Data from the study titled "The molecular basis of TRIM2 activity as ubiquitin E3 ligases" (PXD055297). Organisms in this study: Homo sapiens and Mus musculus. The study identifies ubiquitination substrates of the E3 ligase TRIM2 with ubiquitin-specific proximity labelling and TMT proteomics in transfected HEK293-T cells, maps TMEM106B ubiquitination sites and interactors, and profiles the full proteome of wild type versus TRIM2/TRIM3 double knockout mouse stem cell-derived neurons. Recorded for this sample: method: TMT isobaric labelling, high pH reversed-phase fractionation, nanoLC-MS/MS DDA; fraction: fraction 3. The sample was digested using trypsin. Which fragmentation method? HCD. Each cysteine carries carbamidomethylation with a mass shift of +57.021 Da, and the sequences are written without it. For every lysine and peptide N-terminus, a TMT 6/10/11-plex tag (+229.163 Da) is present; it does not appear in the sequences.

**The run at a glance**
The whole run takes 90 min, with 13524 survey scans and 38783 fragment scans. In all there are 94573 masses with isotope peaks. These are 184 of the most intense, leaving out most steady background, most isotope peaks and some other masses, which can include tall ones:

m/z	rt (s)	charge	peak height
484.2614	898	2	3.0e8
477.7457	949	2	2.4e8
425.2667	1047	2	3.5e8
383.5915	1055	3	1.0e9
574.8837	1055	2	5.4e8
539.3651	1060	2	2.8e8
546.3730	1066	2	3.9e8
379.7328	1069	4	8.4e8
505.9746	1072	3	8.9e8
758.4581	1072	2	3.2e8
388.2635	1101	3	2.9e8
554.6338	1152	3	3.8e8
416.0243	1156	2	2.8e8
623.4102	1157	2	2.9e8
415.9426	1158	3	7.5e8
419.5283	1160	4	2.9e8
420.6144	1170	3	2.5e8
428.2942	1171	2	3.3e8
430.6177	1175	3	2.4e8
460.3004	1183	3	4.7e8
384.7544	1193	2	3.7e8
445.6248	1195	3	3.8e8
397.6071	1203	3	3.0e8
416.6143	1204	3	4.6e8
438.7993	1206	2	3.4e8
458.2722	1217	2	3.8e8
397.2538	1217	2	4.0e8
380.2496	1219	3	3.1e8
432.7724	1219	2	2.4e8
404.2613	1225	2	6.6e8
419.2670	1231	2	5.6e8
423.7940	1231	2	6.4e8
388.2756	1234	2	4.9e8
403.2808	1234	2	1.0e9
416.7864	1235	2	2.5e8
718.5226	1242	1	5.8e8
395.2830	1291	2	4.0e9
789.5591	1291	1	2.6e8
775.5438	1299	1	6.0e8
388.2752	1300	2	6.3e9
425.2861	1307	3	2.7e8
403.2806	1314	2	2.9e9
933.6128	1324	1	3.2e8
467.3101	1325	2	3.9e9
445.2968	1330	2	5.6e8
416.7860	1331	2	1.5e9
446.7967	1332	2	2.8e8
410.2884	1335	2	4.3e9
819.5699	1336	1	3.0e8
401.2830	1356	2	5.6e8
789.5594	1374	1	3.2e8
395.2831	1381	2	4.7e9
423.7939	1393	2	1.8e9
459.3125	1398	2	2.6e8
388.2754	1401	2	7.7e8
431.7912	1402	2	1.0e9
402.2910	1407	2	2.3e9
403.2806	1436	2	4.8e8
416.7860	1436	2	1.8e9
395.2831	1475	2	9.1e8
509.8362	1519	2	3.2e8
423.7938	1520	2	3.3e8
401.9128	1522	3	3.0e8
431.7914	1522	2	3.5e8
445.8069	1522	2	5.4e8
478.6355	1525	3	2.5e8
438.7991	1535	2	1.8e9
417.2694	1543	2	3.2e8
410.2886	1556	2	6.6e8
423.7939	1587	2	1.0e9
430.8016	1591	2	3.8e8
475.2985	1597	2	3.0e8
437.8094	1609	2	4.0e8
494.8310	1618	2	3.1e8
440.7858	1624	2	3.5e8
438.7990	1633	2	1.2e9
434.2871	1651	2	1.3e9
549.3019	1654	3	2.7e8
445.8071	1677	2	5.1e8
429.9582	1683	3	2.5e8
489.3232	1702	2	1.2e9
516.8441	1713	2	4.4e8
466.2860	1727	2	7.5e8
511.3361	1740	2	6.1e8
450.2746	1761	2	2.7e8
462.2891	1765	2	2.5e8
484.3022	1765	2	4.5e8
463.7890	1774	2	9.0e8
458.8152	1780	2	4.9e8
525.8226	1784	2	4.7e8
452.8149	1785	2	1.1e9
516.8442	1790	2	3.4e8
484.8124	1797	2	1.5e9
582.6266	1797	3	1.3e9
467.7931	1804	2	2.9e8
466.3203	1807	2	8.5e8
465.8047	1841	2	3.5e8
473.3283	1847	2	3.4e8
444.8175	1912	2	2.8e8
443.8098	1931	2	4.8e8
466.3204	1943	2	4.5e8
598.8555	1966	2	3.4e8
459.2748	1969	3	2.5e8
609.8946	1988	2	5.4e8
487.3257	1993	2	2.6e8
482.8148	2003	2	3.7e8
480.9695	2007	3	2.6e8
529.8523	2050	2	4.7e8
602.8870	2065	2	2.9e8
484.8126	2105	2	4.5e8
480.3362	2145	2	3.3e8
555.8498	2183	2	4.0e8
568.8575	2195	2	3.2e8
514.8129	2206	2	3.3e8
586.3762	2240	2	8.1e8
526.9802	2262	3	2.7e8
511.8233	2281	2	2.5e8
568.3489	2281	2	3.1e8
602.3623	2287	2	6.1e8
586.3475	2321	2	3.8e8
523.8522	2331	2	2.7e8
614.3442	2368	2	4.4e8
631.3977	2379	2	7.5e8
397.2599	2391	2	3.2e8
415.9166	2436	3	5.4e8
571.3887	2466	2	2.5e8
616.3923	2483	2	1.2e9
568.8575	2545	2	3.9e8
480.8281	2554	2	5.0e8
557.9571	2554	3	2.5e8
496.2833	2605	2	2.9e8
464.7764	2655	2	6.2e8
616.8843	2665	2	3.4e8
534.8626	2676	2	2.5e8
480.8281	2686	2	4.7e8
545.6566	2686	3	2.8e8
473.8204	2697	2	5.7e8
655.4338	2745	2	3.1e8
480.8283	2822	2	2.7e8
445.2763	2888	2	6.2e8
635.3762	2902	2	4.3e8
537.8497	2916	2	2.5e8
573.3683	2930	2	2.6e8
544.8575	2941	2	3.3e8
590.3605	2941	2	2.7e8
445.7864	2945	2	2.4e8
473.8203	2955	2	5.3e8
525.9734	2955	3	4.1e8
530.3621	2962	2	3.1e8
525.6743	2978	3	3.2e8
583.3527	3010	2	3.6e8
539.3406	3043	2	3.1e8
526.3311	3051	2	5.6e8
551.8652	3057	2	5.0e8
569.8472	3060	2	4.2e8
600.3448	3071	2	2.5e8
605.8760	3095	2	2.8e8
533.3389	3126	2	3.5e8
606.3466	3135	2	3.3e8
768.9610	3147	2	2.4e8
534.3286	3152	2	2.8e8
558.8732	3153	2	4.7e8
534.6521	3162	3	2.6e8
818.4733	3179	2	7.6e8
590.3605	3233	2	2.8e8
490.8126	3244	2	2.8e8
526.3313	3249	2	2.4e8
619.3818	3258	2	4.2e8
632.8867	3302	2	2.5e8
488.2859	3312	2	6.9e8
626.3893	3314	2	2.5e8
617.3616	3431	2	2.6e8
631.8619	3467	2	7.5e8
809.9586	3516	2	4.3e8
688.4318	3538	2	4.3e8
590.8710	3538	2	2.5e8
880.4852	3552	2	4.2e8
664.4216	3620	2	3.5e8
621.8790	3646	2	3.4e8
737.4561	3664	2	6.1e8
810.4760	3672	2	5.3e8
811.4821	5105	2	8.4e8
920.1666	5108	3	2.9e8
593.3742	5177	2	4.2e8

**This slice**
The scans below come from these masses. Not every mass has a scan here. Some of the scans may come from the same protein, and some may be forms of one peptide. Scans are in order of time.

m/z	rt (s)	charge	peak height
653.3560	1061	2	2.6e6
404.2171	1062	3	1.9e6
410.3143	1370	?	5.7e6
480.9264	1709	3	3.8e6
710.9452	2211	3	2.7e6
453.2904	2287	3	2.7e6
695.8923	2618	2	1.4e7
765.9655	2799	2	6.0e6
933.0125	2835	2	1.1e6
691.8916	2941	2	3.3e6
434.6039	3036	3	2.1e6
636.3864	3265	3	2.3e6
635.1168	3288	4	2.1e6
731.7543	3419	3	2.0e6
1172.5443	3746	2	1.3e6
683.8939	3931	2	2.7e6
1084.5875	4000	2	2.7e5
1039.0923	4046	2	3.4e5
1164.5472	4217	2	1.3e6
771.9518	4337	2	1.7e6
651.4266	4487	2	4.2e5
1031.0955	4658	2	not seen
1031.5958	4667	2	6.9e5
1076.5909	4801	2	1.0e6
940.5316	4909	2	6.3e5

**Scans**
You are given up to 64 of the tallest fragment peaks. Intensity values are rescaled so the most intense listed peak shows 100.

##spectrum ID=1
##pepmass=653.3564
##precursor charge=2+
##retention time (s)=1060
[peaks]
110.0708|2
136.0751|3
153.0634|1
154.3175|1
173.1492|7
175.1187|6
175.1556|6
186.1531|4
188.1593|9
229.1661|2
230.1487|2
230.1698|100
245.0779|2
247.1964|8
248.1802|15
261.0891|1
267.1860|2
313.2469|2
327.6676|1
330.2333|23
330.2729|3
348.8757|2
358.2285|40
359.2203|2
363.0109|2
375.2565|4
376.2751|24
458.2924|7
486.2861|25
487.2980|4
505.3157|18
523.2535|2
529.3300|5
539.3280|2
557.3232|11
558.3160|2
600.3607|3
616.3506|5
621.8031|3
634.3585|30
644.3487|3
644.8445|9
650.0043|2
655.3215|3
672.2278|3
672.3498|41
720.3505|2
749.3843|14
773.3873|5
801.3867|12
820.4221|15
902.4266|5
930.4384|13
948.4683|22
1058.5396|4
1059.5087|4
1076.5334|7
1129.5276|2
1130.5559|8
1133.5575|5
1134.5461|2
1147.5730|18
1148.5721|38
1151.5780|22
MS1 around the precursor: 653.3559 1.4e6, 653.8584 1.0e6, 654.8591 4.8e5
Top candidate: QQADEEK, 0.99
Source protein: Calcium channel flower homolog (Cacfd1, Q8BG21)
Identified fragments: {"tag ion": 230.1698, "b4": 672.3498, "b1": 358.2285, "y3": 634.3585, "b2": 486.2861, "y1": 376.2751, "a1": 330.2333, "y2": 505.3157, "y5": 820.4221, "y4": 749.3843, "b6": 930.4384, "b5": 801.3867, "b3": 557.3232, "precursor-NH3^2": 644.8445, "a2": 458.2924, "y3-H2O": 616.3506, "a3": 529.3300, "precursor-H2O^2": 644.3487, "b4-NH3": 655.3215, "DE internal": 245.0779}

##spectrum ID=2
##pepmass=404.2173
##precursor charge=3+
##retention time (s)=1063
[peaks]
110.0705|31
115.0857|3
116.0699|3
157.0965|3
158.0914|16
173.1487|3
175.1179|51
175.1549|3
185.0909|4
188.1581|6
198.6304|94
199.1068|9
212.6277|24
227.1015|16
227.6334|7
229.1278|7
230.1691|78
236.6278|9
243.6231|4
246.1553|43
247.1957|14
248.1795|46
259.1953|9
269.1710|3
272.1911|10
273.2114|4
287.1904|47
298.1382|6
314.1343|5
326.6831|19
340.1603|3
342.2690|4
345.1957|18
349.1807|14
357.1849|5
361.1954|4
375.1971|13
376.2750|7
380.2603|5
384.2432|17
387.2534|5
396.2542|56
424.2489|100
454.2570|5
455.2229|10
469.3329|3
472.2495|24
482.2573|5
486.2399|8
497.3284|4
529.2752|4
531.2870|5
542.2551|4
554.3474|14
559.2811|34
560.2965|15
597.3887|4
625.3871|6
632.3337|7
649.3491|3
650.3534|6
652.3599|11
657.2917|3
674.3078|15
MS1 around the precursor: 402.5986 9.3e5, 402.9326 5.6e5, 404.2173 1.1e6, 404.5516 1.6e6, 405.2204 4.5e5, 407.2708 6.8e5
Top candidate: GHLDSPEAR, 0.99
Source protein: RNA-binding protein 42 (Rbm42, Q91V81)
Identified fragments: {"b2": 424.2489, "tag ion": 230.1691, "a2": 396.2542, "y1": 175.1179, "b1": 287.1904, "y2": 246.1553, "y5": 559.2811, "Imm-H": 110.0705, "y4": 472.2495, "b2^2": 212.6277, "b4^2": 326.6831, "PE internal": 227.1015, "y1-NH3": 158.0914, "y6": 674.3078, "y3": 375.1971, "b4": 652.3599, "y4-NH3": 455.2229, "PE-CO internal": 199.1068, "y4^2": 236.6278, "a1": 259.1953, "y2-NH3": 229.1278, "PEA internal": 298.1382, "SPE internal": 314.1343, "y3-H2O": 357.1849, "SP internal": 185.0909, "y5-NH3": 542.2551, "b5-H2O^2": 361.1954, "SP-CO internal": 157.0965, "b3^2": 269.1710}

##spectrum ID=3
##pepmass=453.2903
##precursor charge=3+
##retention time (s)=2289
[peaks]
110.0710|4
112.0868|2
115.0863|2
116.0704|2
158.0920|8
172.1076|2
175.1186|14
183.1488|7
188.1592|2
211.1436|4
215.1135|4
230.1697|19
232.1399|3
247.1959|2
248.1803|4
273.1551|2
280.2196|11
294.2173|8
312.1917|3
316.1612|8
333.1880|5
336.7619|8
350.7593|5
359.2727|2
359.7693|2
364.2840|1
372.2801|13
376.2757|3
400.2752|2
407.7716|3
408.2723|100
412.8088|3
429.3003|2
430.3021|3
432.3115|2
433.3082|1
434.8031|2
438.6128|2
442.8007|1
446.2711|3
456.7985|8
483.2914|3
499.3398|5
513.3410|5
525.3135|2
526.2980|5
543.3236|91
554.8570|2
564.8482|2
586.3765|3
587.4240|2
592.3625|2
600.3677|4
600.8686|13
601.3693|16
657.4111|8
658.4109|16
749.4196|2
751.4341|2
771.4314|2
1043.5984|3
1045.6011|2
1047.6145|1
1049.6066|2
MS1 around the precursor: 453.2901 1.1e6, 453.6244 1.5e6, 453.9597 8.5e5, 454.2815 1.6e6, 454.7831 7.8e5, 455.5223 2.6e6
Top candidate: KLDPITGR, 0.99
Source protein: Heterogeneous nuclear ribonucleoprotein D0 (Hnrnpd, Q60668)
Identified fragments: {"b3^2": 408.2723, "y5": 543.3236, "tag ion": 230.1697, "y1": 175.1186, "b4^2": 456.7985, "b1^2": 294.2173, "y1-NH3": 158.0920, "y3-NH3": 316.1612, "PI-CO internal": 183.1488, "y5-NH3": 526.2980, "b5^2": 513.3410, "b2^2": 350.7593, "y3": 333.1880, "y2-NH3": 215.1135, "PI internal": 211.1436, "PIT internal": 312.1917, "y2": 232.1399, "y4": 446.2711, "Imm-R-NH3": 112.0868, "y5-H2O": 525.3135, "b1": 587.4240, "y7": 771.4314, "b6-H2O^2": 554.8570}

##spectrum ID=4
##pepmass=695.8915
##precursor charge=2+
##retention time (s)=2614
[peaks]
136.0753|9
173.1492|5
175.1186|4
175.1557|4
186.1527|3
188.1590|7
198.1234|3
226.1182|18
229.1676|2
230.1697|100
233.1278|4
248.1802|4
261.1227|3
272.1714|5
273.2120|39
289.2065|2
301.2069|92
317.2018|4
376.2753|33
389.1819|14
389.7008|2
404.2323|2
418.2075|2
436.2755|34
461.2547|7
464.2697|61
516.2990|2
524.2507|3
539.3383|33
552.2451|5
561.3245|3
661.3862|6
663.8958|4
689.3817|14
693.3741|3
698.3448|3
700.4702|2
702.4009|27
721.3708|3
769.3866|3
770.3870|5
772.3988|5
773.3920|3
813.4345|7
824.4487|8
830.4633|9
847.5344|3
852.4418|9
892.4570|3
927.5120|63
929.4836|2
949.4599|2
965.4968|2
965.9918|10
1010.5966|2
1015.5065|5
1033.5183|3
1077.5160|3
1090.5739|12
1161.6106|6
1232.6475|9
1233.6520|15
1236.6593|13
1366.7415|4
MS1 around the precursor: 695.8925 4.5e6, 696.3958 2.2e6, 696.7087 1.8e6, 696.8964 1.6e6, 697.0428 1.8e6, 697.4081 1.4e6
Top candidate: AYPQYYK, 0.99
Source protein: Cell surface hyaluronidase (Cemip2, Q5FWI3)
Identified fragments: {"tag ion": 230.1697, "b1": 301.2069, "y5": 927.5120, "b2": 464.2697, "a1": 273.2120, "a2": 436.2755, "y2": 539.3383, "y1": 376.2753, "y3": 702.4009, "PQ internal": 226.1182, "b4": 689.3817, "YPQ internal": 389.1819, "y6": 1090.5739, "b5": 852.4418, "y4": 830.4633, "Imm-Y": 136.0753, "a5": 824.4487, "y4-NH3": 813.4345, "a4": 661.3862, "YPQY internal": 552.2451, "b6": 1015.5065, "YP-CO internal": 233.1278, "b3": 561.3245, "YP internal": 261.1227, "PQ-CO internal": 198.1234}

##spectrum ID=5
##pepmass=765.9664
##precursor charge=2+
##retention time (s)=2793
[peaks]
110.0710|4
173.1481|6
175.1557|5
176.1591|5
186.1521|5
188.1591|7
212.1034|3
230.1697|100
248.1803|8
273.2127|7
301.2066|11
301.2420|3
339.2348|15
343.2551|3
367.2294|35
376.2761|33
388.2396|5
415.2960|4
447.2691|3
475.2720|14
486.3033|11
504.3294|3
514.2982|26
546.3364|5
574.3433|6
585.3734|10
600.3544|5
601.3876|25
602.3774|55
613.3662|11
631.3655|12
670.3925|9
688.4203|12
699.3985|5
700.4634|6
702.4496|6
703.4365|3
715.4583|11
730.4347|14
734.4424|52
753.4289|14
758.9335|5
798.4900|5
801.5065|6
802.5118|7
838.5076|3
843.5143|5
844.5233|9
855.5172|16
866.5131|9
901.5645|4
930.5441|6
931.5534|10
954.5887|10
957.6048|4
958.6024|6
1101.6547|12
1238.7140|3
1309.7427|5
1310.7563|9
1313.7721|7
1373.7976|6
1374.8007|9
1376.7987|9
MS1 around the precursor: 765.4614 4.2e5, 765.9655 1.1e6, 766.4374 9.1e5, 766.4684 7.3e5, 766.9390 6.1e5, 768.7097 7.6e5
Top candidate: ASSVGVLSPQK, 0.99
Source protein: HMG domain-containing protein 4 (HMGXB4, Q9UGU5, Homo sapiens)
Identified fragments: {"tag ion": 230.1697, "y1": 376.2761, "y3": 601.3876, "b3": 475.2720, "b6": 730.4347, "b5": 631.3655, "y4": 688.4203, "b1": 301.2066, "a1": 273.2127, "b4": 574.3433, "b8": 930.5441, "y5": 801.5065, "b7": 843.5143, "b2": 388.2396, "y7": 957.6048, "a3": 447.2691, "y2": 504.3294}

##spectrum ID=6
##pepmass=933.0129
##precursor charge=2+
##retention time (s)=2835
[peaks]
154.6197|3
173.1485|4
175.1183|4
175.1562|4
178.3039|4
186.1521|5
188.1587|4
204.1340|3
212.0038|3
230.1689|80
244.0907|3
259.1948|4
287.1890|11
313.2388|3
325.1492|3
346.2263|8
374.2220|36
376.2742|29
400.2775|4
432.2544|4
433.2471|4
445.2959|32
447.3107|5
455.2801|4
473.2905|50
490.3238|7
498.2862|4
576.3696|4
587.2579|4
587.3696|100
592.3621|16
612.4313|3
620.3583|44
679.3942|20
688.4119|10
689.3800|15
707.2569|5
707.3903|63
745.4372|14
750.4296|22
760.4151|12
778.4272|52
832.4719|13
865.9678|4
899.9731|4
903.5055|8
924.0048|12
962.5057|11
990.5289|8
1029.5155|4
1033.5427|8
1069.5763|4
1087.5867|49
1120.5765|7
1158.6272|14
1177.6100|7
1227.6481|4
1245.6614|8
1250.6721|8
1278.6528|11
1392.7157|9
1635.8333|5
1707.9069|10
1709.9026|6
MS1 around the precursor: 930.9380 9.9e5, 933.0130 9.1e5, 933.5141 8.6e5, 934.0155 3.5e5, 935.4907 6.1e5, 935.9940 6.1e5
Top candidate: GSVFSAPSASGTPNK, 0.99
Source protein: Caldesmon 1 (Cald1, E9QA16)
Identified fragments: {"y3": 587.3696, "tag ion": 230.1689, "b5": 707.3903, "b6": 778.4272, "b3": 473.2905, "y9": 1087.5867, "b4": 620.3583, "b2": 374.2220, "a3": 445.2959, "y1": 376.2742, "a6": 750.4296, "a5": 679.3942, "a4": 592.3621, "b5-H2O": 689.3800, "y10": 1158.6272, "y5": 745.4372, "y6": 832.4719, "b6-H2O": 760.4151, "precursor-H2O^2": 924.0048, "b12": 1278.6528, "b1": 287.1890, "b8": 962.5057, "y4": 688.4119, "y12": 1392.7157, "y8": 990.5289, "a2": 346.2263, "y11": 1245.6614, "b9": 1033.5427, "y7": 903.5055, "y2": 490.3238, "b10": 1120.5765, "b11": 1177.6100, "y11-H2O": 1227.6481, "a1": 259.1948, "y9-H2O": 1069.5763, "b3-H2O": 455.2801}

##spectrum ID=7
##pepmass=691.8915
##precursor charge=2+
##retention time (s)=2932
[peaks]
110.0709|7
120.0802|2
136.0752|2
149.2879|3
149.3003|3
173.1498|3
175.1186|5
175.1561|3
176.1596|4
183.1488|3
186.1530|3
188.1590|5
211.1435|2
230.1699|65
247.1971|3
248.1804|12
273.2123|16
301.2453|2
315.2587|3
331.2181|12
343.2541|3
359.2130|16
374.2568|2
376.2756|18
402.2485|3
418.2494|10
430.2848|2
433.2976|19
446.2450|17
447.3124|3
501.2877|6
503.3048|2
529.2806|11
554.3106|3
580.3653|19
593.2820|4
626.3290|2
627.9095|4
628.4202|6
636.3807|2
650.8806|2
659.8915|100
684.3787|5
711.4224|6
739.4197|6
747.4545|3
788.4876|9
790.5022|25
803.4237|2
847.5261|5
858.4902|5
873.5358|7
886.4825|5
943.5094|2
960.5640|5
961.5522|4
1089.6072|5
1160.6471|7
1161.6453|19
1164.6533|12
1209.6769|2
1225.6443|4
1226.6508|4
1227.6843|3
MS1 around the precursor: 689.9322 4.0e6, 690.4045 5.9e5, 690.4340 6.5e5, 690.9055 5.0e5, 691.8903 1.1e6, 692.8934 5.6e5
Top candidate: ESM[Oxidation]PIFGK, 0.99
Source protein: Cell surface hyaluronidase (Cemip2, Q5FWI3)
Identified fragments: {"precursor-CH4SO^2": 659.8915, "tag ion": 230.1699, "y5": 790.5022, "y2": 433.2976, "y3": 580.3653, "y1": 376.2756, "b2": 446.2450, "b1": 359.2130, "a1": 331.2181, "b3-CH4SO": 529.2806, "a2": 418.2494, "y6-CH4SO": 873.5358, "b5-CH4SO": 739.4197, "b6-CH4SO": 886.4825, "b3": 593.2820, "b7-CH4SO": 943.5094, "b5": 803.4237, "Imm-F": 120.0802}

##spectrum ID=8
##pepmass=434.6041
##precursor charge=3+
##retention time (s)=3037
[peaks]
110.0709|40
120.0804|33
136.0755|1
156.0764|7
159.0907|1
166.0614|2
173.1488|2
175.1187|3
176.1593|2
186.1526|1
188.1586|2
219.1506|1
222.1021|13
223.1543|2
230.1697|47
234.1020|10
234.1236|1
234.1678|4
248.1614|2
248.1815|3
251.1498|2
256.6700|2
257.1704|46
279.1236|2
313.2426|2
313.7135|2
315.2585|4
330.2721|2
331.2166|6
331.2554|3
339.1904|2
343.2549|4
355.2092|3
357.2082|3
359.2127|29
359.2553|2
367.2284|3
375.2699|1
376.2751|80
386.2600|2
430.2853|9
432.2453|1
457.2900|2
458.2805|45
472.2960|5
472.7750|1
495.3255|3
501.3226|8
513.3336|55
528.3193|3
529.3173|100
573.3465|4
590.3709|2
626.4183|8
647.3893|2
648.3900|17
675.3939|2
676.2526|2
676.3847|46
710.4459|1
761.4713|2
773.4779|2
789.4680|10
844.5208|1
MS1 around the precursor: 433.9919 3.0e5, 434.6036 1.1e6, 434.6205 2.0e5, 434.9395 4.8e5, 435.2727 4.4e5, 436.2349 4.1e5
Top candidate: EVAFLHK, 0.99
Source protein: UV radiation resistance-associated protein (Uvrag, Q8K245)
Identified fragments: {"b3": 529.3173, "y1": 376.2751, "y2": 513.3336, "tag ion": 230.1697, "b4": 676.3847, "y2^2": 257.1704, "b2": 458.2805, "Imm-H": 110.0709, "Imm-F": 120.0804, "b1": 359.2127, "a4": 648.3900, "b5": 789.4680, "a2": 430.2853, "a3": 501.3226, "y3": 626.4183, "a1": 331.2166, "y6^2": 472.2960, "y2-H2O": 495.3255, "a5": 761.4713, "y3^2": 313.7135, "y4": 773.4779, "LH internal": 251.1498, "LH-CO internal": 223.1543, "y5": 844.5208}

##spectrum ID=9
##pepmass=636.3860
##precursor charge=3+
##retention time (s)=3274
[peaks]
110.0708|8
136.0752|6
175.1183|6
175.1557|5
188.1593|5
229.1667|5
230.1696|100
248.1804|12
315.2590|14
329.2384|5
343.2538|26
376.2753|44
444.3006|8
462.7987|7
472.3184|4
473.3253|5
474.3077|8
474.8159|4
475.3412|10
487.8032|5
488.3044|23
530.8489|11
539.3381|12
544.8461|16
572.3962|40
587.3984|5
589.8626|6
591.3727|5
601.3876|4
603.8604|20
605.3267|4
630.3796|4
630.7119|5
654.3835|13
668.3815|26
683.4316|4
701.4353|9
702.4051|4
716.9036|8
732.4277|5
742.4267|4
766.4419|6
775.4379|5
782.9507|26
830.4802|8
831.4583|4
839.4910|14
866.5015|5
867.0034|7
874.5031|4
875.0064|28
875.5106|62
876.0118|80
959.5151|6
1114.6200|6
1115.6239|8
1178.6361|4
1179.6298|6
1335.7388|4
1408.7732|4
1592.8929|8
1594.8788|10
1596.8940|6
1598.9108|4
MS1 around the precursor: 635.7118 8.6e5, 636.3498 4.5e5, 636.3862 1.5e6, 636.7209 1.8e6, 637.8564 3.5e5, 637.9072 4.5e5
Top candidate: ITFKEEEPVK, 0.99
Source protein: Heterogeneous nuclear ribonucleoprotein D0 (Hnrnpd, Q60668) (or a close relative)
Identified fragments: {"tag ion": 230.1696, "y1": 376.2753, "y3": 572.3962, "b7^2": 668.3815, "y9^2": 782.9507, "b1": 343.2538, "b6^2": 603.8604, "a1": 315.2590, "b5^2": 539.3381, "y2": 475.3412, "y4": 701.4353, "b8^2": 716.9036, "b2": 444.3006, "y5": 830.4802, "b9^2": 766.4419, "y6": 959.5151, "y8^2": 732.4277, "precursor-NH3^3": 630.7119, "b3": 591.3727, "precursor-H2O^3": 630.3796, "y4-H2O": 683.4316, "b4^2": 474.8159, "b7": 1335.7388}

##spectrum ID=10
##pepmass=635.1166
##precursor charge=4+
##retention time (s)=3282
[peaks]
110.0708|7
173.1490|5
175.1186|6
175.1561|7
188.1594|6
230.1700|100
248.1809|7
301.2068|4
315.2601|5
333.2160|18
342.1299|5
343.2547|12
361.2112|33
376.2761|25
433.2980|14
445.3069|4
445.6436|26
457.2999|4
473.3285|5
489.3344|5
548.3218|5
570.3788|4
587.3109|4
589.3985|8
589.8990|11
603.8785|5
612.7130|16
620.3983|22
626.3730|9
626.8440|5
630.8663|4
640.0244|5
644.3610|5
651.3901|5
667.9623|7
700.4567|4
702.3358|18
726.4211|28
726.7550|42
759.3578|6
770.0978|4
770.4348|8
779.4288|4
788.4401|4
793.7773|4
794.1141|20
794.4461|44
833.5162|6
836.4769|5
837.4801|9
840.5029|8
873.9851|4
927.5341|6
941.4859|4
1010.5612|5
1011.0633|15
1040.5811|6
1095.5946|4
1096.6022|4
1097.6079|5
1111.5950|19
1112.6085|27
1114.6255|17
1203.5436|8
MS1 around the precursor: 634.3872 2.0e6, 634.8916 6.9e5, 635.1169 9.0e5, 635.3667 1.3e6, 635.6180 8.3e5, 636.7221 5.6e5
Top candidate: MPEDGLSEDKKPFK, 0.99
Source protein: Caldesmon 1 (Cald1, E9QA16)
Identified fragments: {"tag ion": 230.1700, "y13^3+i": 726.7550, "b1": 361.2112, "y13^3": 726.4211, "y5^3": 445.6436, "y1": 376.2761, "y3": 620.3983, "a1": 333.2160, "b4": 702.3358, "y10^3": 612.7130, "b9": 1203.5436, "y5^2": 667.9623, "b5": 759.3578, "y8^2": 833.5162, "y4^2": 489.3344, "b11^3": 640.0244, "PED internal": 342.1299, "b3": 587.3109, "precursor-NH3^4": 630.8663}

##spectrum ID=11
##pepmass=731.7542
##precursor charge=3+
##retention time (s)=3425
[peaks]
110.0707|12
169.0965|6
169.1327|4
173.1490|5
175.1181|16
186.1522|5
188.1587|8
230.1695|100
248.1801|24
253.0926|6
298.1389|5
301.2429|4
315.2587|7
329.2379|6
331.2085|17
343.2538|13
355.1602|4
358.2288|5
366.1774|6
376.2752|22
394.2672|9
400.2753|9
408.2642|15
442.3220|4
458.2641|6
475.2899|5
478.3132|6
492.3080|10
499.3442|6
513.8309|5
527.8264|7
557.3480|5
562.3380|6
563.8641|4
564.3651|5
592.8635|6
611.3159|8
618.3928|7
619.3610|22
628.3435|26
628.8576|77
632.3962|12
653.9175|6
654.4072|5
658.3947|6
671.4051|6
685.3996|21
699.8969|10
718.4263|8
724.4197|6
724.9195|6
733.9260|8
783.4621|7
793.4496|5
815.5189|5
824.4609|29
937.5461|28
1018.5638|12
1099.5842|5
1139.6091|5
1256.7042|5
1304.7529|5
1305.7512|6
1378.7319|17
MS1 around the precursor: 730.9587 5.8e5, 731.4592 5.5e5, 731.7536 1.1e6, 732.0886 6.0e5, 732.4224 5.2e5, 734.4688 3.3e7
Top candidate: PMKPAASDLPVPAEGVR, 0.99
Source protein: Caldesmon 1 (Cald1, E9QA16)
Identified fragments: {"tag ion": 230.1695, "b8^2": 628.8576, "y8": 824.4609, "y9": 937.5461, "y6": 628.3435, "b9^2": 685.3996, "y3": 331.2085, "y14": 1378.7319, "y1": 175.1181, "b3^2": 408.2642, "b5^2": 492.3080, "b10^2": 733.9260, "y6-NH3": 611.3159, "b11^2": 783.4621, "b6^2": 527.8264, "b2": 458.2641, "PA internal": 169.0965, "b10-H2O^2": 724.9195, "b7-H2O^2": 562.3380, "PAE internal": 298.1389, "b8": 1256.7042, "y11": 1139.6091, "b3": 815.5189, "PAEG internal": 355.1602}

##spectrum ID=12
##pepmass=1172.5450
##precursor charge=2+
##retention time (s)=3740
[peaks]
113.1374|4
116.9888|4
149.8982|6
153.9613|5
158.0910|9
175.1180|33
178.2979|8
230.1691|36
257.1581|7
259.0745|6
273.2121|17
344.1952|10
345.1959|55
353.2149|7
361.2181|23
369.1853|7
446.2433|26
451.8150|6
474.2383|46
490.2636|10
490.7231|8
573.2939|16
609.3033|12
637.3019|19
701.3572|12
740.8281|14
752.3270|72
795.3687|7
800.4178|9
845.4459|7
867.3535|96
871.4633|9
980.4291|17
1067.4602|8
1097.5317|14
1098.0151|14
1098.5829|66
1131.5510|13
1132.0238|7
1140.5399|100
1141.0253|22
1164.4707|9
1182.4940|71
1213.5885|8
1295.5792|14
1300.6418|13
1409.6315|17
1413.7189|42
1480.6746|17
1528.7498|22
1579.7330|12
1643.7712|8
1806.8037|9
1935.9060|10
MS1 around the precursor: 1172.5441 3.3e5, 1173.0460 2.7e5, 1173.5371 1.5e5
Top candidate: DEYDDLSDLNAVQM[Oxidation]ESVR, 0.99
Source protein: Membrane-associated progesterone receptor component 2 (Pgrmc2, Q80UU9)
Identified fragments: {"precursor-CH4SO^2": 1140.5399, "b5": 867.3535, "b4": 752.3270, "b8": 1182.4940, "y10-CH4SO": 1098.5829, "b1": 345.1959, "b2": 474.2383, "y13-CH4SO": 1413.7189, "tag ion": 230.1691, "y1": 175.1180, "a2": 446.2433, "y3": 361.2181, "y14-CH4SO": 1528.7498, "b3": 637.3019, "b11": 1480.6746, "b6": 980.4291, "b10": 1409.6315, "y5-CH4SO": 573.2939, "b9": 1295.5792, "y12-CH4SO": 1300.6418, "y6-CH4SO": 701.3572, "a3": 609.3033, "b12": 1579.7330, "y3-NH3": 344.1952, "y4": 490.2636, "y8-CH4SO": 871.4633, "y7-CH4SO": 800.4178, "y1-NH3": 158.0910, "y15-CH4SO": 1643.7712, "b7": 1067.4602, "y2-NH3": 257.1581}

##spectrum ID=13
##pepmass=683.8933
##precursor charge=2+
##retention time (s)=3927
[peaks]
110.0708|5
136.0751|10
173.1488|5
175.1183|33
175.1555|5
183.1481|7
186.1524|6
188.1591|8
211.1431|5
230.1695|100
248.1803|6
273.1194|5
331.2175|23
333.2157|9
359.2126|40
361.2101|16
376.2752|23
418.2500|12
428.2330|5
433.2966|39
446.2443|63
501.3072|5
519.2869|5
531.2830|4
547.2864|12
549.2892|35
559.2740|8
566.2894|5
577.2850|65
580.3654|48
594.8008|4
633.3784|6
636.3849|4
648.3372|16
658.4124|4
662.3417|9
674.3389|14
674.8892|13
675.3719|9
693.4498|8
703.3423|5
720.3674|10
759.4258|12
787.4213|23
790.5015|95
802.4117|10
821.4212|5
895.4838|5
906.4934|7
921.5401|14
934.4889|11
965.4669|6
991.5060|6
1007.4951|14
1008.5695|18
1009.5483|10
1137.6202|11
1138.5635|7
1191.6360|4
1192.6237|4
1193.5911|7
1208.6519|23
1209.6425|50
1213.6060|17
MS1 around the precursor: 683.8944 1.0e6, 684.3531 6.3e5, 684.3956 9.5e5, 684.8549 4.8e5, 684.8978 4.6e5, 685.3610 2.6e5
Compared with scan 7, the neutral mass is about 16.00 Da lighter. Shared peaks include that scan's b1, b2, y1, y2, y3 and y5. Shifted by that mass: scan 7's b3 to 577.2850, b5 to 787.4213.
Top candidate: ESMPIFGK, 0.99
Source protein: Cell surface hyaluronidase (Cemip2, Q5FWI3)
Identified fragments: {"tag ion": 230.1695, "y5": 790.5015, "b3": 577.2850, "b2": 446.2443, "y3": 580.3654, "b1": 359.2126, "y2": 433.2966, "a3": 549.2892, "b5": 787.4213, "y1": 376.2752, "a1": 331.2175, "y7": 1008.5695, "b4": 674.3389, "y6": 921.5401, "precursor-H2O^2": 674.8892, "a5": 759.4258, "a2": 418.2500, "b6": 934.4889, "y4": 693.4498, "b3-H2O": 559.2740, "a6": 906.4934, "PI-CO internal": 183.1481, "b7": 991.5060, "PI internal": 211.1431, "b2-H2O": 428.2330}

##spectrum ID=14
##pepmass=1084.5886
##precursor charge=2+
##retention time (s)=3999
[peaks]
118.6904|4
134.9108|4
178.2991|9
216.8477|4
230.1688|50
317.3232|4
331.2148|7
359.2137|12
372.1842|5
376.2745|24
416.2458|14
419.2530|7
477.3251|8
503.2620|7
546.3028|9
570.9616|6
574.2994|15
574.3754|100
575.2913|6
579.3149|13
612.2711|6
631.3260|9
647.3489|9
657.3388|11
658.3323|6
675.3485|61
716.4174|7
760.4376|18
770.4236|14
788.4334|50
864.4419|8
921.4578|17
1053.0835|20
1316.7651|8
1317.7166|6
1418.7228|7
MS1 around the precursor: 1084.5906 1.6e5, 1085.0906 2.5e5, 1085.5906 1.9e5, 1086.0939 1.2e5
Top candidate: ESGATIPSFM[Oxidation]NTIPTK, 0.99
Source protein: V-type proton ATPase 116 kDa subunit a 2 (Atp6v0a2, P15920)
Identified fragments: {"y3": 574.3754, "b5": 675.3485, "b6": 788.4334, "tag ion": 230.1688, "y1": 376.2745, "a6": 760.4376, "b4": 574.2994, "b6-H2O": 770.4236, "b1": 359.2137, "b5-H2O": 657.3388, "a4": 546.3028, "y2": 477.3251, "b3": 503.2620, "a1": 331.2148}

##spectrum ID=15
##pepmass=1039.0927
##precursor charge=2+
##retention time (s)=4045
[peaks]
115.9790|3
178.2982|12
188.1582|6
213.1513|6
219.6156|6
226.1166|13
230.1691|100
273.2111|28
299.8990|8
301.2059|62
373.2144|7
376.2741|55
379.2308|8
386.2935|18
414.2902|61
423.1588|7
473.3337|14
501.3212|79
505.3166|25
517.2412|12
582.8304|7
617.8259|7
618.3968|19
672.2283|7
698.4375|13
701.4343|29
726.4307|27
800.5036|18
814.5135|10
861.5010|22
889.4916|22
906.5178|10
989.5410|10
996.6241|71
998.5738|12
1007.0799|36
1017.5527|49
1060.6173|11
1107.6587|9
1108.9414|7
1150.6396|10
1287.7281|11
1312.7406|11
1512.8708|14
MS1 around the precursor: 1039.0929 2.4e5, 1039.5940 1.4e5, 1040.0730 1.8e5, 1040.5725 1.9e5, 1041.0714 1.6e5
Top candidate: AISPQYQPVVM[Oxidation]LEK, 0.99
Source protein: Cell surface hyaluronidase (Cemip2, Q5FWI3)
Identified fragments: {"tag ion": 230.1691, "b3": 501.3212, "y7-CH4SO": 996.6241, "b1": 301.2059, "b2": 414.2902, "y1": 376.2741, "b7": 1017.5527, "y4-CH4SO": 701.4343, "a1": 273.2111, "b5": 726.4307, "y2": 505.3166, "b6": 889.4916, "a6": 861.5010, "y3": 618.3968, "y5-CH4SO": 800.5036, "a2": 386.2935, "PQ internal": 226.1166, "a5": 698.4375, "PQYQ internal": 517.2412, "y7": 1060.6173, "b10": 1312.7406}

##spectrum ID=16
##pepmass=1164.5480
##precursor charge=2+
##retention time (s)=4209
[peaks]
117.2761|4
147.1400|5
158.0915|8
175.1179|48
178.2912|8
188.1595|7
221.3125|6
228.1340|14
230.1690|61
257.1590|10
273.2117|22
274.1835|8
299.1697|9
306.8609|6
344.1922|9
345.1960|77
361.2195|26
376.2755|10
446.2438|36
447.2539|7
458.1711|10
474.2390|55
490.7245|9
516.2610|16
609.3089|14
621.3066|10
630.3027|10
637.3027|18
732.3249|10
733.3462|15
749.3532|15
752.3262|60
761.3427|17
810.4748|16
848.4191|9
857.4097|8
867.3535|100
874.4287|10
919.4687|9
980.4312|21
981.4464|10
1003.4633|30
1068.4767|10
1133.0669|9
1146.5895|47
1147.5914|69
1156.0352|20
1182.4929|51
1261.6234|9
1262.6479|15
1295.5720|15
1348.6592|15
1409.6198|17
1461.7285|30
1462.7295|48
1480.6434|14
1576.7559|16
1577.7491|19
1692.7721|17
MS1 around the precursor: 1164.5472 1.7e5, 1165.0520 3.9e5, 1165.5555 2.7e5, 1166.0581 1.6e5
Against scan 12, the neutral mass is about 15.99 Da lighter. The peaks in common include that scan's b5, b6, b8, b9, b10, b11, y1 and y3.
Top candidate: DEYDDLSDLNAVQMESVR, 0.99
Source protein: Membrane-associated progesterone receptor component 2 (Pgrmc2, Q80UU9)
Identified fragments: {"b5": 867.3535, "b1": 345.1960, "tag ion": 230.1690, "b4": 752.3262, "b2": 474.2390, "b8": 1182.4929, "y1": 175.1179, "y13+i": 1462.7295, "y10": 1146.5895, "a2": 446.2438, "y13": 1461.7285, "y3": 361.2195, "b6": 980.4312, "precursor-NH3^2": 1156.0352, "y14+i": 1577.7491, "b3": 637.3027, "b10": 1409.6198, "y14": 1576.7559, "y6": 749.3532, "y12": 1348.6592, "b9": 1295.5720, "b11": 1480.6434, "LN internal": 228.1340, "a3": 609.3089, "y2-NH3": 257.1590, "y5": 621.3066, "y6-NH3": 732.3249, "y8": 919.4687, "LNA internal": 299.1697, "y3-NH3": 344.1922, "y11": 1261.6234, "y7": 848.4191, "y2": 274.1835, "y1-NH3": 158.0915}

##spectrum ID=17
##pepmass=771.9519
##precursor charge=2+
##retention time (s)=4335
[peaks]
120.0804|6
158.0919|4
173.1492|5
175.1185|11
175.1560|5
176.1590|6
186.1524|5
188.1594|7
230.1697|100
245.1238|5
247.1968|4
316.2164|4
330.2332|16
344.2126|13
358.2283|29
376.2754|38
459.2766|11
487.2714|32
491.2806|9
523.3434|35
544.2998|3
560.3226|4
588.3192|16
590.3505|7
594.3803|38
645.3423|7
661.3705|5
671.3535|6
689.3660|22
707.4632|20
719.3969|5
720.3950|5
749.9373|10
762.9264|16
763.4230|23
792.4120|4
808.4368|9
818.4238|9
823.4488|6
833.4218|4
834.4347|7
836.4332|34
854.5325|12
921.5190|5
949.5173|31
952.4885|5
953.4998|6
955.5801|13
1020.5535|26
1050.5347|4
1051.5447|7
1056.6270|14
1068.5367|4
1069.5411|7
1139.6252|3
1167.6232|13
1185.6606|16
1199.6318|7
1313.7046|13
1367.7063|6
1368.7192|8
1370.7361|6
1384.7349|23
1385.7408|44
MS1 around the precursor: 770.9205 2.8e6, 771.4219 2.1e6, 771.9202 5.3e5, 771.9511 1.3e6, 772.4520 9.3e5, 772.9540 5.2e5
Top candidate: QETTFLAFK, 0.99
Source protein: Integrator complex subunit 12 (Ints12, Q9D168)
Identified fragments: {"tag ion": 230.1697, "y1": 376.2754, "y3": 594.3803, "y2": 523.3434, "b5": 836.4332, "b2": 487.2714, "b6": 949.5173, "b1": 358.2283, "b7": 1020.5535, "b4": 689.3660, "y4": 707.4632, "b3": 588.3192, "a1": 330.2332, "y8": 1185.6606, "y7": 1056.6270, "b8": 1167.6232, "y6": 955.5801, "y5": 854.5325, "a2": 459.2766, "b5-H2O": 818.4238, "a5": 808.4368, "b4-H2O": 671.3535, "Imm-F": 120.0804, "a4": 661.3705, "a6": 921.5190, "a3": 560.3226, "a8": 1139.6252}

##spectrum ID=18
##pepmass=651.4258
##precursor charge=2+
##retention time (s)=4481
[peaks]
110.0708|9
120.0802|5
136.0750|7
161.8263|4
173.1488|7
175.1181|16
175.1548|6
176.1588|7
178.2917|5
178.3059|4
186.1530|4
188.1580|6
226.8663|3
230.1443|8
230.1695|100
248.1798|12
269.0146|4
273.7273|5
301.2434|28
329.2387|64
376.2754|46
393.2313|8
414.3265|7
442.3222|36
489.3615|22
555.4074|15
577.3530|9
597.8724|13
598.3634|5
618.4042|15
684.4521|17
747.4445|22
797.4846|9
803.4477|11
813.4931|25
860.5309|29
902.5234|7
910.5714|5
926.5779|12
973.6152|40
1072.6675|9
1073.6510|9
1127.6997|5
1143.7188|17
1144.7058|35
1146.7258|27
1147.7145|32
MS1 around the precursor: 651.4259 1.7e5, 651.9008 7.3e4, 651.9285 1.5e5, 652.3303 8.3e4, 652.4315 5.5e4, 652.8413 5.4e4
Top candidate: VLLEELK, 0.90; or VILEELK, 0.05
Source protein: Dynein axonemal heavy chain 6 (DNAH6, Q9C0G6, Homo sapiens) (or a close relative)
Identified fragments (first sequence): {"tag ion": 230.1695, "b1": 329.2387, "y1": 376.2754, "y6": 973.6152, "b2": 442.3222, "y5": 860.5309, "a1": 301.2434, "b5": 813.4931, "y2": 489.3615, "y4": 747.4445, "b4": 684.4521, "b3": 555.4074, "y3": 618.4042, "b6": 926.5779, "a2": 414.3265}

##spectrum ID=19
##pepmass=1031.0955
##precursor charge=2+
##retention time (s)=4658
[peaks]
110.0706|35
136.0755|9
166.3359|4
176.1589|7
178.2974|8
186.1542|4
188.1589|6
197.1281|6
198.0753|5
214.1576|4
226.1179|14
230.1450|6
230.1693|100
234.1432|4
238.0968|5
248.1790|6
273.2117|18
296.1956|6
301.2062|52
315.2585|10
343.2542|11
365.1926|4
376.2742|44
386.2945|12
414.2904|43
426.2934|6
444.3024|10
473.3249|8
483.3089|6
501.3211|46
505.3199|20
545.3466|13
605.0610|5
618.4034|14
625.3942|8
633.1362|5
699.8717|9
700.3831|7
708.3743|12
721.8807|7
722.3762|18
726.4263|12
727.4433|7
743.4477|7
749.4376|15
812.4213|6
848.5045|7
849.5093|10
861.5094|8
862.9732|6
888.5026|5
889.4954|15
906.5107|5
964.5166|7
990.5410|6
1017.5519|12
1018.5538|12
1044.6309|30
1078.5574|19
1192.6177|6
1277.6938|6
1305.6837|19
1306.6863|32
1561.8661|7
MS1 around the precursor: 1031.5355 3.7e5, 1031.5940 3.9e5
Against scan 15, the neutral mass is about 15.99 Da lighter. The peaks in common include scan 15's b2, b3, b5, b6, b7, y1, y2 and y3. Shifted by that mass: scan 15's y7 to 1044.6309.
Top candidate: AISPQYQPVVMLEK, 0.99
Source protein: Cell surface hyaluronidase (Cemip2, Q5FWI3)
Identified fragments: {"tag ion": 230.1693, "b1": 301.2062, "b3": 501.3211, "y1": 376.2742, "b2": 414.2904, "y7": 1044.6309, "y2": 505.3199, "a1": 273.2117, "y4": 749.4376, "b6": 889.4954, "PQ internal": 226.1179, "y3": 618.4034, "b7+i": 1018.5538, "a2": 386.2945, "b5": 726.4263, "b7": 1017.5519, "Imm-Y": 136.0755, "a3": 473.3249, "y5": 848.5045, "PVV internal": 296.1956, "b3-H2O": 483.3089, "PV internal": 197.1281}

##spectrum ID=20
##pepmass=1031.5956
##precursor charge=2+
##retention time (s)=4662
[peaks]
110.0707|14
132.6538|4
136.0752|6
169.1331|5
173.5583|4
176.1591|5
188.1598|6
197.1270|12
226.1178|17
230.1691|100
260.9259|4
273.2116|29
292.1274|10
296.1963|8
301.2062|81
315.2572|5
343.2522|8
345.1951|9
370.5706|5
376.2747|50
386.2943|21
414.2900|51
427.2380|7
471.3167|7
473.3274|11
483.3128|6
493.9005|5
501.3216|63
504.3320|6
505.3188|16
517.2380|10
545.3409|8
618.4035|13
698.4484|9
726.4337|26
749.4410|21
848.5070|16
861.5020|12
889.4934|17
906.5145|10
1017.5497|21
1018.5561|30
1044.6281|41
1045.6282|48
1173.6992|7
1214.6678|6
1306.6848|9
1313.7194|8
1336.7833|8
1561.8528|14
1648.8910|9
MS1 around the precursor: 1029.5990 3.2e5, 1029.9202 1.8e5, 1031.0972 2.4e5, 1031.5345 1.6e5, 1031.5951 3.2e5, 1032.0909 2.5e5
Top candidate: AISPQYQPVVMLEK isolated at M+1, 0.98
Source protein: Cell surface hyaluronidase (Cemip2, Q5FWI3)
Identified fragments: {"tag ion": 230.1691, "b1": 301.2062, "b3": 501.3216, "b2": 414.2900, "y1": 376.2747, "y7+i": 1045.6282, "y7": 1044.6281, "b7+i": 1018.5561, "a1": 273.2116, "b5": 726.4337, "y4": 749.4410, "b7": 1017.5497, "a2": 386.2943, "PQ internal": 226.1178, "b6": 889.4934, "y2": 505.3188, "y5": 848.5070, "y3": 618.4035, "a6": 861.5020, "PV internal": 197.1270, "a3": 473.3274, "QY internal": 292.1274, "PQYQ internal": 517.2380, "PVV internal": 296.1963, "PVVM internal": 427.2380, "Imm-Y": 136.0752, "b3-H2O": 483.3128, "PV-CO internal": 169.1331}

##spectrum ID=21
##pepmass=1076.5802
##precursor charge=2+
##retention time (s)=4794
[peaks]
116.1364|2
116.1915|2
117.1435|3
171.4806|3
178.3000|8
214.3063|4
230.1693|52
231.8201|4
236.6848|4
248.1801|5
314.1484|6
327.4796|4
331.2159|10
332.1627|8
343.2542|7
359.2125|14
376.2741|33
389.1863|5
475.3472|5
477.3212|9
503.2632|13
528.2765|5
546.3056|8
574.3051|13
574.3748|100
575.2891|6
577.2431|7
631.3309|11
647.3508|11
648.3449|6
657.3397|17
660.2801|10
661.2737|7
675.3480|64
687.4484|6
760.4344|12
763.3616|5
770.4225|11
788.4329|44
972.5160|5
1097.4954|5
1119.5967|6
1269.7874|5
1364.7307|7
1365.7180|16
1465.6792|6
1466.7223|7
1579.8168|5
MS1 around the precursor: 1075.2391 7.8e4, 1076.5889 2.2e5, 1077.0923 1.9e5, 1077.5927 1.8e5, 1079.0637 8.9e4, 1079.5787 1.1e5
Compared with scan 14, the neutral mass is about 16.02 Da lighter. The peaks in common include that scan's b1, b3, b4, b5, b6, y1, y2 and y3.
Top candidate: ESGATIPSFMNTIPTK, 0.90
Source protein: V-type proton ATPase 116 kDa subunit a 2 (Atp6v0a2, P15920)
Identified fragments: {"y3": 574.3748, "b5": 675.3480, "tag ion": 230.1693, "b6": 788.4329, "y1": 376.2741, "b5-H2O": 657.3397, "b1": 359.2125, "b4": 574.3051, "b3": 503.2632, "a6": 760.4344, "b6-H2O": 770.4225, "a5": 647.3508, "a1": 331.2159, "y2": 477.3212, "a4": 546.3056, "PSFMN internal": 577.2431, "y10": 1364.7307, "y4": 687.4484, "b9": 1119.5967, "b8": 972.5160}

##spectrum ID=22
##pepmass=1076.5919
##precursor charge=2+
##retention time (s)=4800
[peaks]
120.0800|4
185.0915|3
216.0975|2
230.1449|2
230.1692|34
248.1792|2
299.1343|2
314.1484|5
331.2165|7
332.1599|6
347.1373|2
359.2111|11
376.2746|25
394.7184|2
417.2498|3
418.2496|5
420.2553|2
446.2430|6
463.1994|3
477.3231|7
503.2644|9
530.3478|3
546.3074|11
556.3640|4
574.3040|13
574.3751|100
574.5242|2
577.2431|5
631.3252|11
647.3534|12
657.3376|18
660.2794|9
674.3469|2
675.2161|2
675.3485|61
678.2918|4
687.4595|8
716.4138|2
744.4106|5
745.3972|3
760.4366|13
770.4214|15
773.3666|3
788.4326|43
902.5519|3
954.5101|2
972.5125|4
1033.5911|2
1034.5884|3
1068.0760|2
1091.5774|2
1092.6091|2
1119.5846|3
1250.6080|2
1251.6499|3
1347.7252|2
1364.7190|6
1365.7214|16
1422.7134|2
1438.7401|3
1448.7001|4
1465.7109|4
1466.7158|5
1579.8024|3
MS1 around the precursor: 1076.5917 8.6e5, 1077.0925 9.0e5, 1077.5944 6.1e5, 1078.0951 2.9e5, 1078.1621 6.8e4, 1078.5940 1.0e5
The same precursor as scan 21 and at about the same time. Recurring here: that scan's b5, b6, b8, b9, y1, y2, y3 and y4.
Top candidate: ESGATIPSFMNTIPTK, 0.99
Source protein: V-type proton ATPase 116 kDa subunit a 2 (Atp6v0a2, P15920)
Identified fragments: {"y3": 574.3751, "b5": 675.3485, "b6": 788.4326, "tag ion": 230.1692, "y1": 376.2746, "b5-H2O": 657.3376, "b6-H2O": 770.4214, "a6": 760.4366, "b4": 574.3040, "a5": 647.3534, "a4": 546.3074, "b1": 359.2111, "b3": 503.2644, "y4": 687.4595, "y2": 477.3231, "a1": 331.2165, "b2": 446.2430, "PSF internal": 332.1599, "a2": 418.2496, "PSFMN internal": 577.2431, "PSF-H2O internal": 314.1484, "b12+i": 1466.7158, "y3-H2O": 556.3640, "Imm-F": 120.0800, "PSFMNT internal": 678.2918, "b8": 972.5125, "b12-NH3": 1448.7001, "b12": 1465.7109, "PSFM internal": 463.1994, "b9": 1119.5846, "y7+i": 1034.5884, "y6": 902.5519, "PS internal": 185.0915, "MNT internal": 347.1373, "NT internal": 216.0975, "y10-NH3": 1347.7252, "b10": 1250.6080, "y7": 1033.5911, "precursor-NH3^2": 1068.0760, "b8-H2O": 954.5101}

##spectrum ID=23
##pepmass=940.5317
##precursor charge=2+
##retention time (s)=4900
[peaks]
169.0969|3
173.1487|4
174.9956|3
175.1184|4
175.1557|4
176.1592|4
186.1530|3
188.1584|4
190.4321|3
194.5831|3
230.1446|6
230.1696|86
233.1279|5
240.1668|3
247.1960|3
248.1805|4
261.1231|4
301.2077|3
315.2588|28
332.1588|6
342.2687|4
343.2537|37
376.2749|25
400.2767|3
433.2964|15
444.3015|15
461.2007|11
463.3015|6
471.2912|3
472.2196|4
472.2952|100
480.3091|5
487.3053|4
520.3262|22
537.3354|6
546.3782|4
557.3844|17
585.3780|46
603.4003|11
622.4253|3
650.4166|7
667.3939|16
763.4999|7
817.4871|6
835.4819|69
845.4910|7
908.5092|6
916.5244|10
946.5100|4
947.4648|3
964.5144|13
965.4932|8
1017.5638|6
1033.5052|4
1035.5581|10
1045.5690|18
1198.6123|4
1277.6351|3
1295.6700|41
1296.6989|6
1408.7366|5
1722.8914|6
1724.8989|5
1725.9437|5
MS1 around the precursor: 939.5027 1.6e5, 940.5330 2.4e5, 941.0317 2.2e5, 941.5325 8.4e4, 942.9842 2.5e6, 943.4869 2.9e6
Top candidate: IELPYAEPAFGSK, 0.99
Source protein: Putative pre-mRNA-splicing factor ATP-dependent RNA helicase DHX32 (Dhx32, Q8BZS9)
Identified fragments: {"b2": 472.2952, "tag ion": 230.1696, "y6": 835.4819, "b3": 585.3780, "y10": 1295.6700, "b1": 343.2537, "a1": 315.2588, "y1": 376.2749, "y3": 520.3262, "b7": 1045.5690, "a3": 557.3844, "y4": 667.3939, "a2": 444.3015, "y7": 964.5144, "PYAE internal": 461.2007, "b6": 916.5244, "y8": 1035.5581, "b5": 845.4910, "PYA internal": 332.1588, "y2": 463.3015, "y6-H2O": 817.4871, "y8-H2O": 1017.5638, "y11": 1408.7366, "PY-CO internal": 233.1279, "y9": 1198.6123, "y7-H2O": 946.5100, "PY internal": 261.1231, "PA internal": 169.0969}

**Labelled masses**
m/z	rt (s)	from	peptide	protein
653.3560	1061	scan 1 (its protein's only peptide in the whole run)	QQADEEK	Cacfd1 (rests on one peptide)
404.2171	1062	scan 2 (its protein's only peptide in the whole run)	GHLDSPEAR	Rbm42 (rests on one peptide)
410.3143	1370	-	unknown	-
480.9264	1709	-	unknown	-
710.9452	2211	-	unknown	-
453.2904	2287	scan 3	KLDPITGR	Hnrnpd
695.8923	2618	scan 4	AYPQYYK	Cemip2
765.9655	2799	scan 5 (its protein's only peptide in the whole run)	ASSVGVLSPQK	HMGXB4 (rests on one peptide)
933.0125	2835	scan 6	GSVFSAPSASGTPNK	Cald1
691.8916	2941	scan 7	ESM[Oxidation]PIFGK	Cemip2
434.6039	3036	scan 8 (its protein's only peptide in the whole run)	EVAFLHK	Uvrag (rests on one peptide)
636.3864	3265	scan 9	ITFKEEEPVK	Hnrnpd (or a close relative)
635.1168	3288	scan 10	MPEDGLSEDKKPFK	Cald1
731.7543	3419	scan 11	PMKPAASDLPVPAEGVR	Cald1
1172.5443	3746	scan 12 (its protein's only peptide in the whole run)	DEYDDLSDLNAVQM[Oxidation]ESVR	Pgrmc2 (rests on one peptide)
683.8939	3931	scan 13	ESMPIFGK	Cemip2
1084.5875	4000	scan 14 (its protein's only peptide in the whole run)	ESGATIPSFM[Oxidation]NTIPTK	Atp6v0a2 (rests on one peptide)
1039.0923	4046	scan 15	AISPQYQPVVM[Oxidation]LEK	Cemip2
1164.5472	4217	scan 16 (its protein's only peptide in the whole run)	DEYDDLSDLNAVQMESVR	Pgrmc2 (rests on one peptide)
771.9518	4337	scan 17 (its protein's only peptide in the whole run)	QETTFLAFK	Ints12 (rests on one peptide)
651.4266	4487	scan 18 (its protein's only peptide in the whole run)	VLLEELK	DNAH6 (or a close relative) (rests on one peptide)
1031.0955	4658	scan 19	AISPQYQPVVMLEK	Cemip2
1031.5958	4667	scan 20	AISPQYQPVVMLEK isolated at M+1	Cemip2
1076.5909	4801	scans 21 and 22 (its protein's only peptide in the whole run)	ESGATIPSFMNTIPTK	Atp6v0a2 (rests on one peptide)
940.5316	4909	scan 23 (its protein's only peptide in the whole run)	IELPYAEPAFGSK	Dhx32 (rests on one peptide)

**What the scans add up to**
- Scans 3 and 9: 2 peptides of Heterogeneous nuclear ribonucleoprotein D0 (Hnrnpd, Q60668). These scans cover residues 129-136 and 228-237 of its 355 residues. 1 of the peptides could also come from a close relative.
- Scans 4, 7, 13, 15, 19 and 20: 3 peptides of Cell surface hyaluronidase (Cemip2, Q5FWI3). These scans cover residues 212-219, 1029-1042 and 1170-1176 of its 1383 residues.
- Scans 6, 10 and 11: 3 peptides of Caldesmon 1 (Cald1, E9QA16). These scans cover residues 366-379, 437-453 and 462-476 of its 536 residues.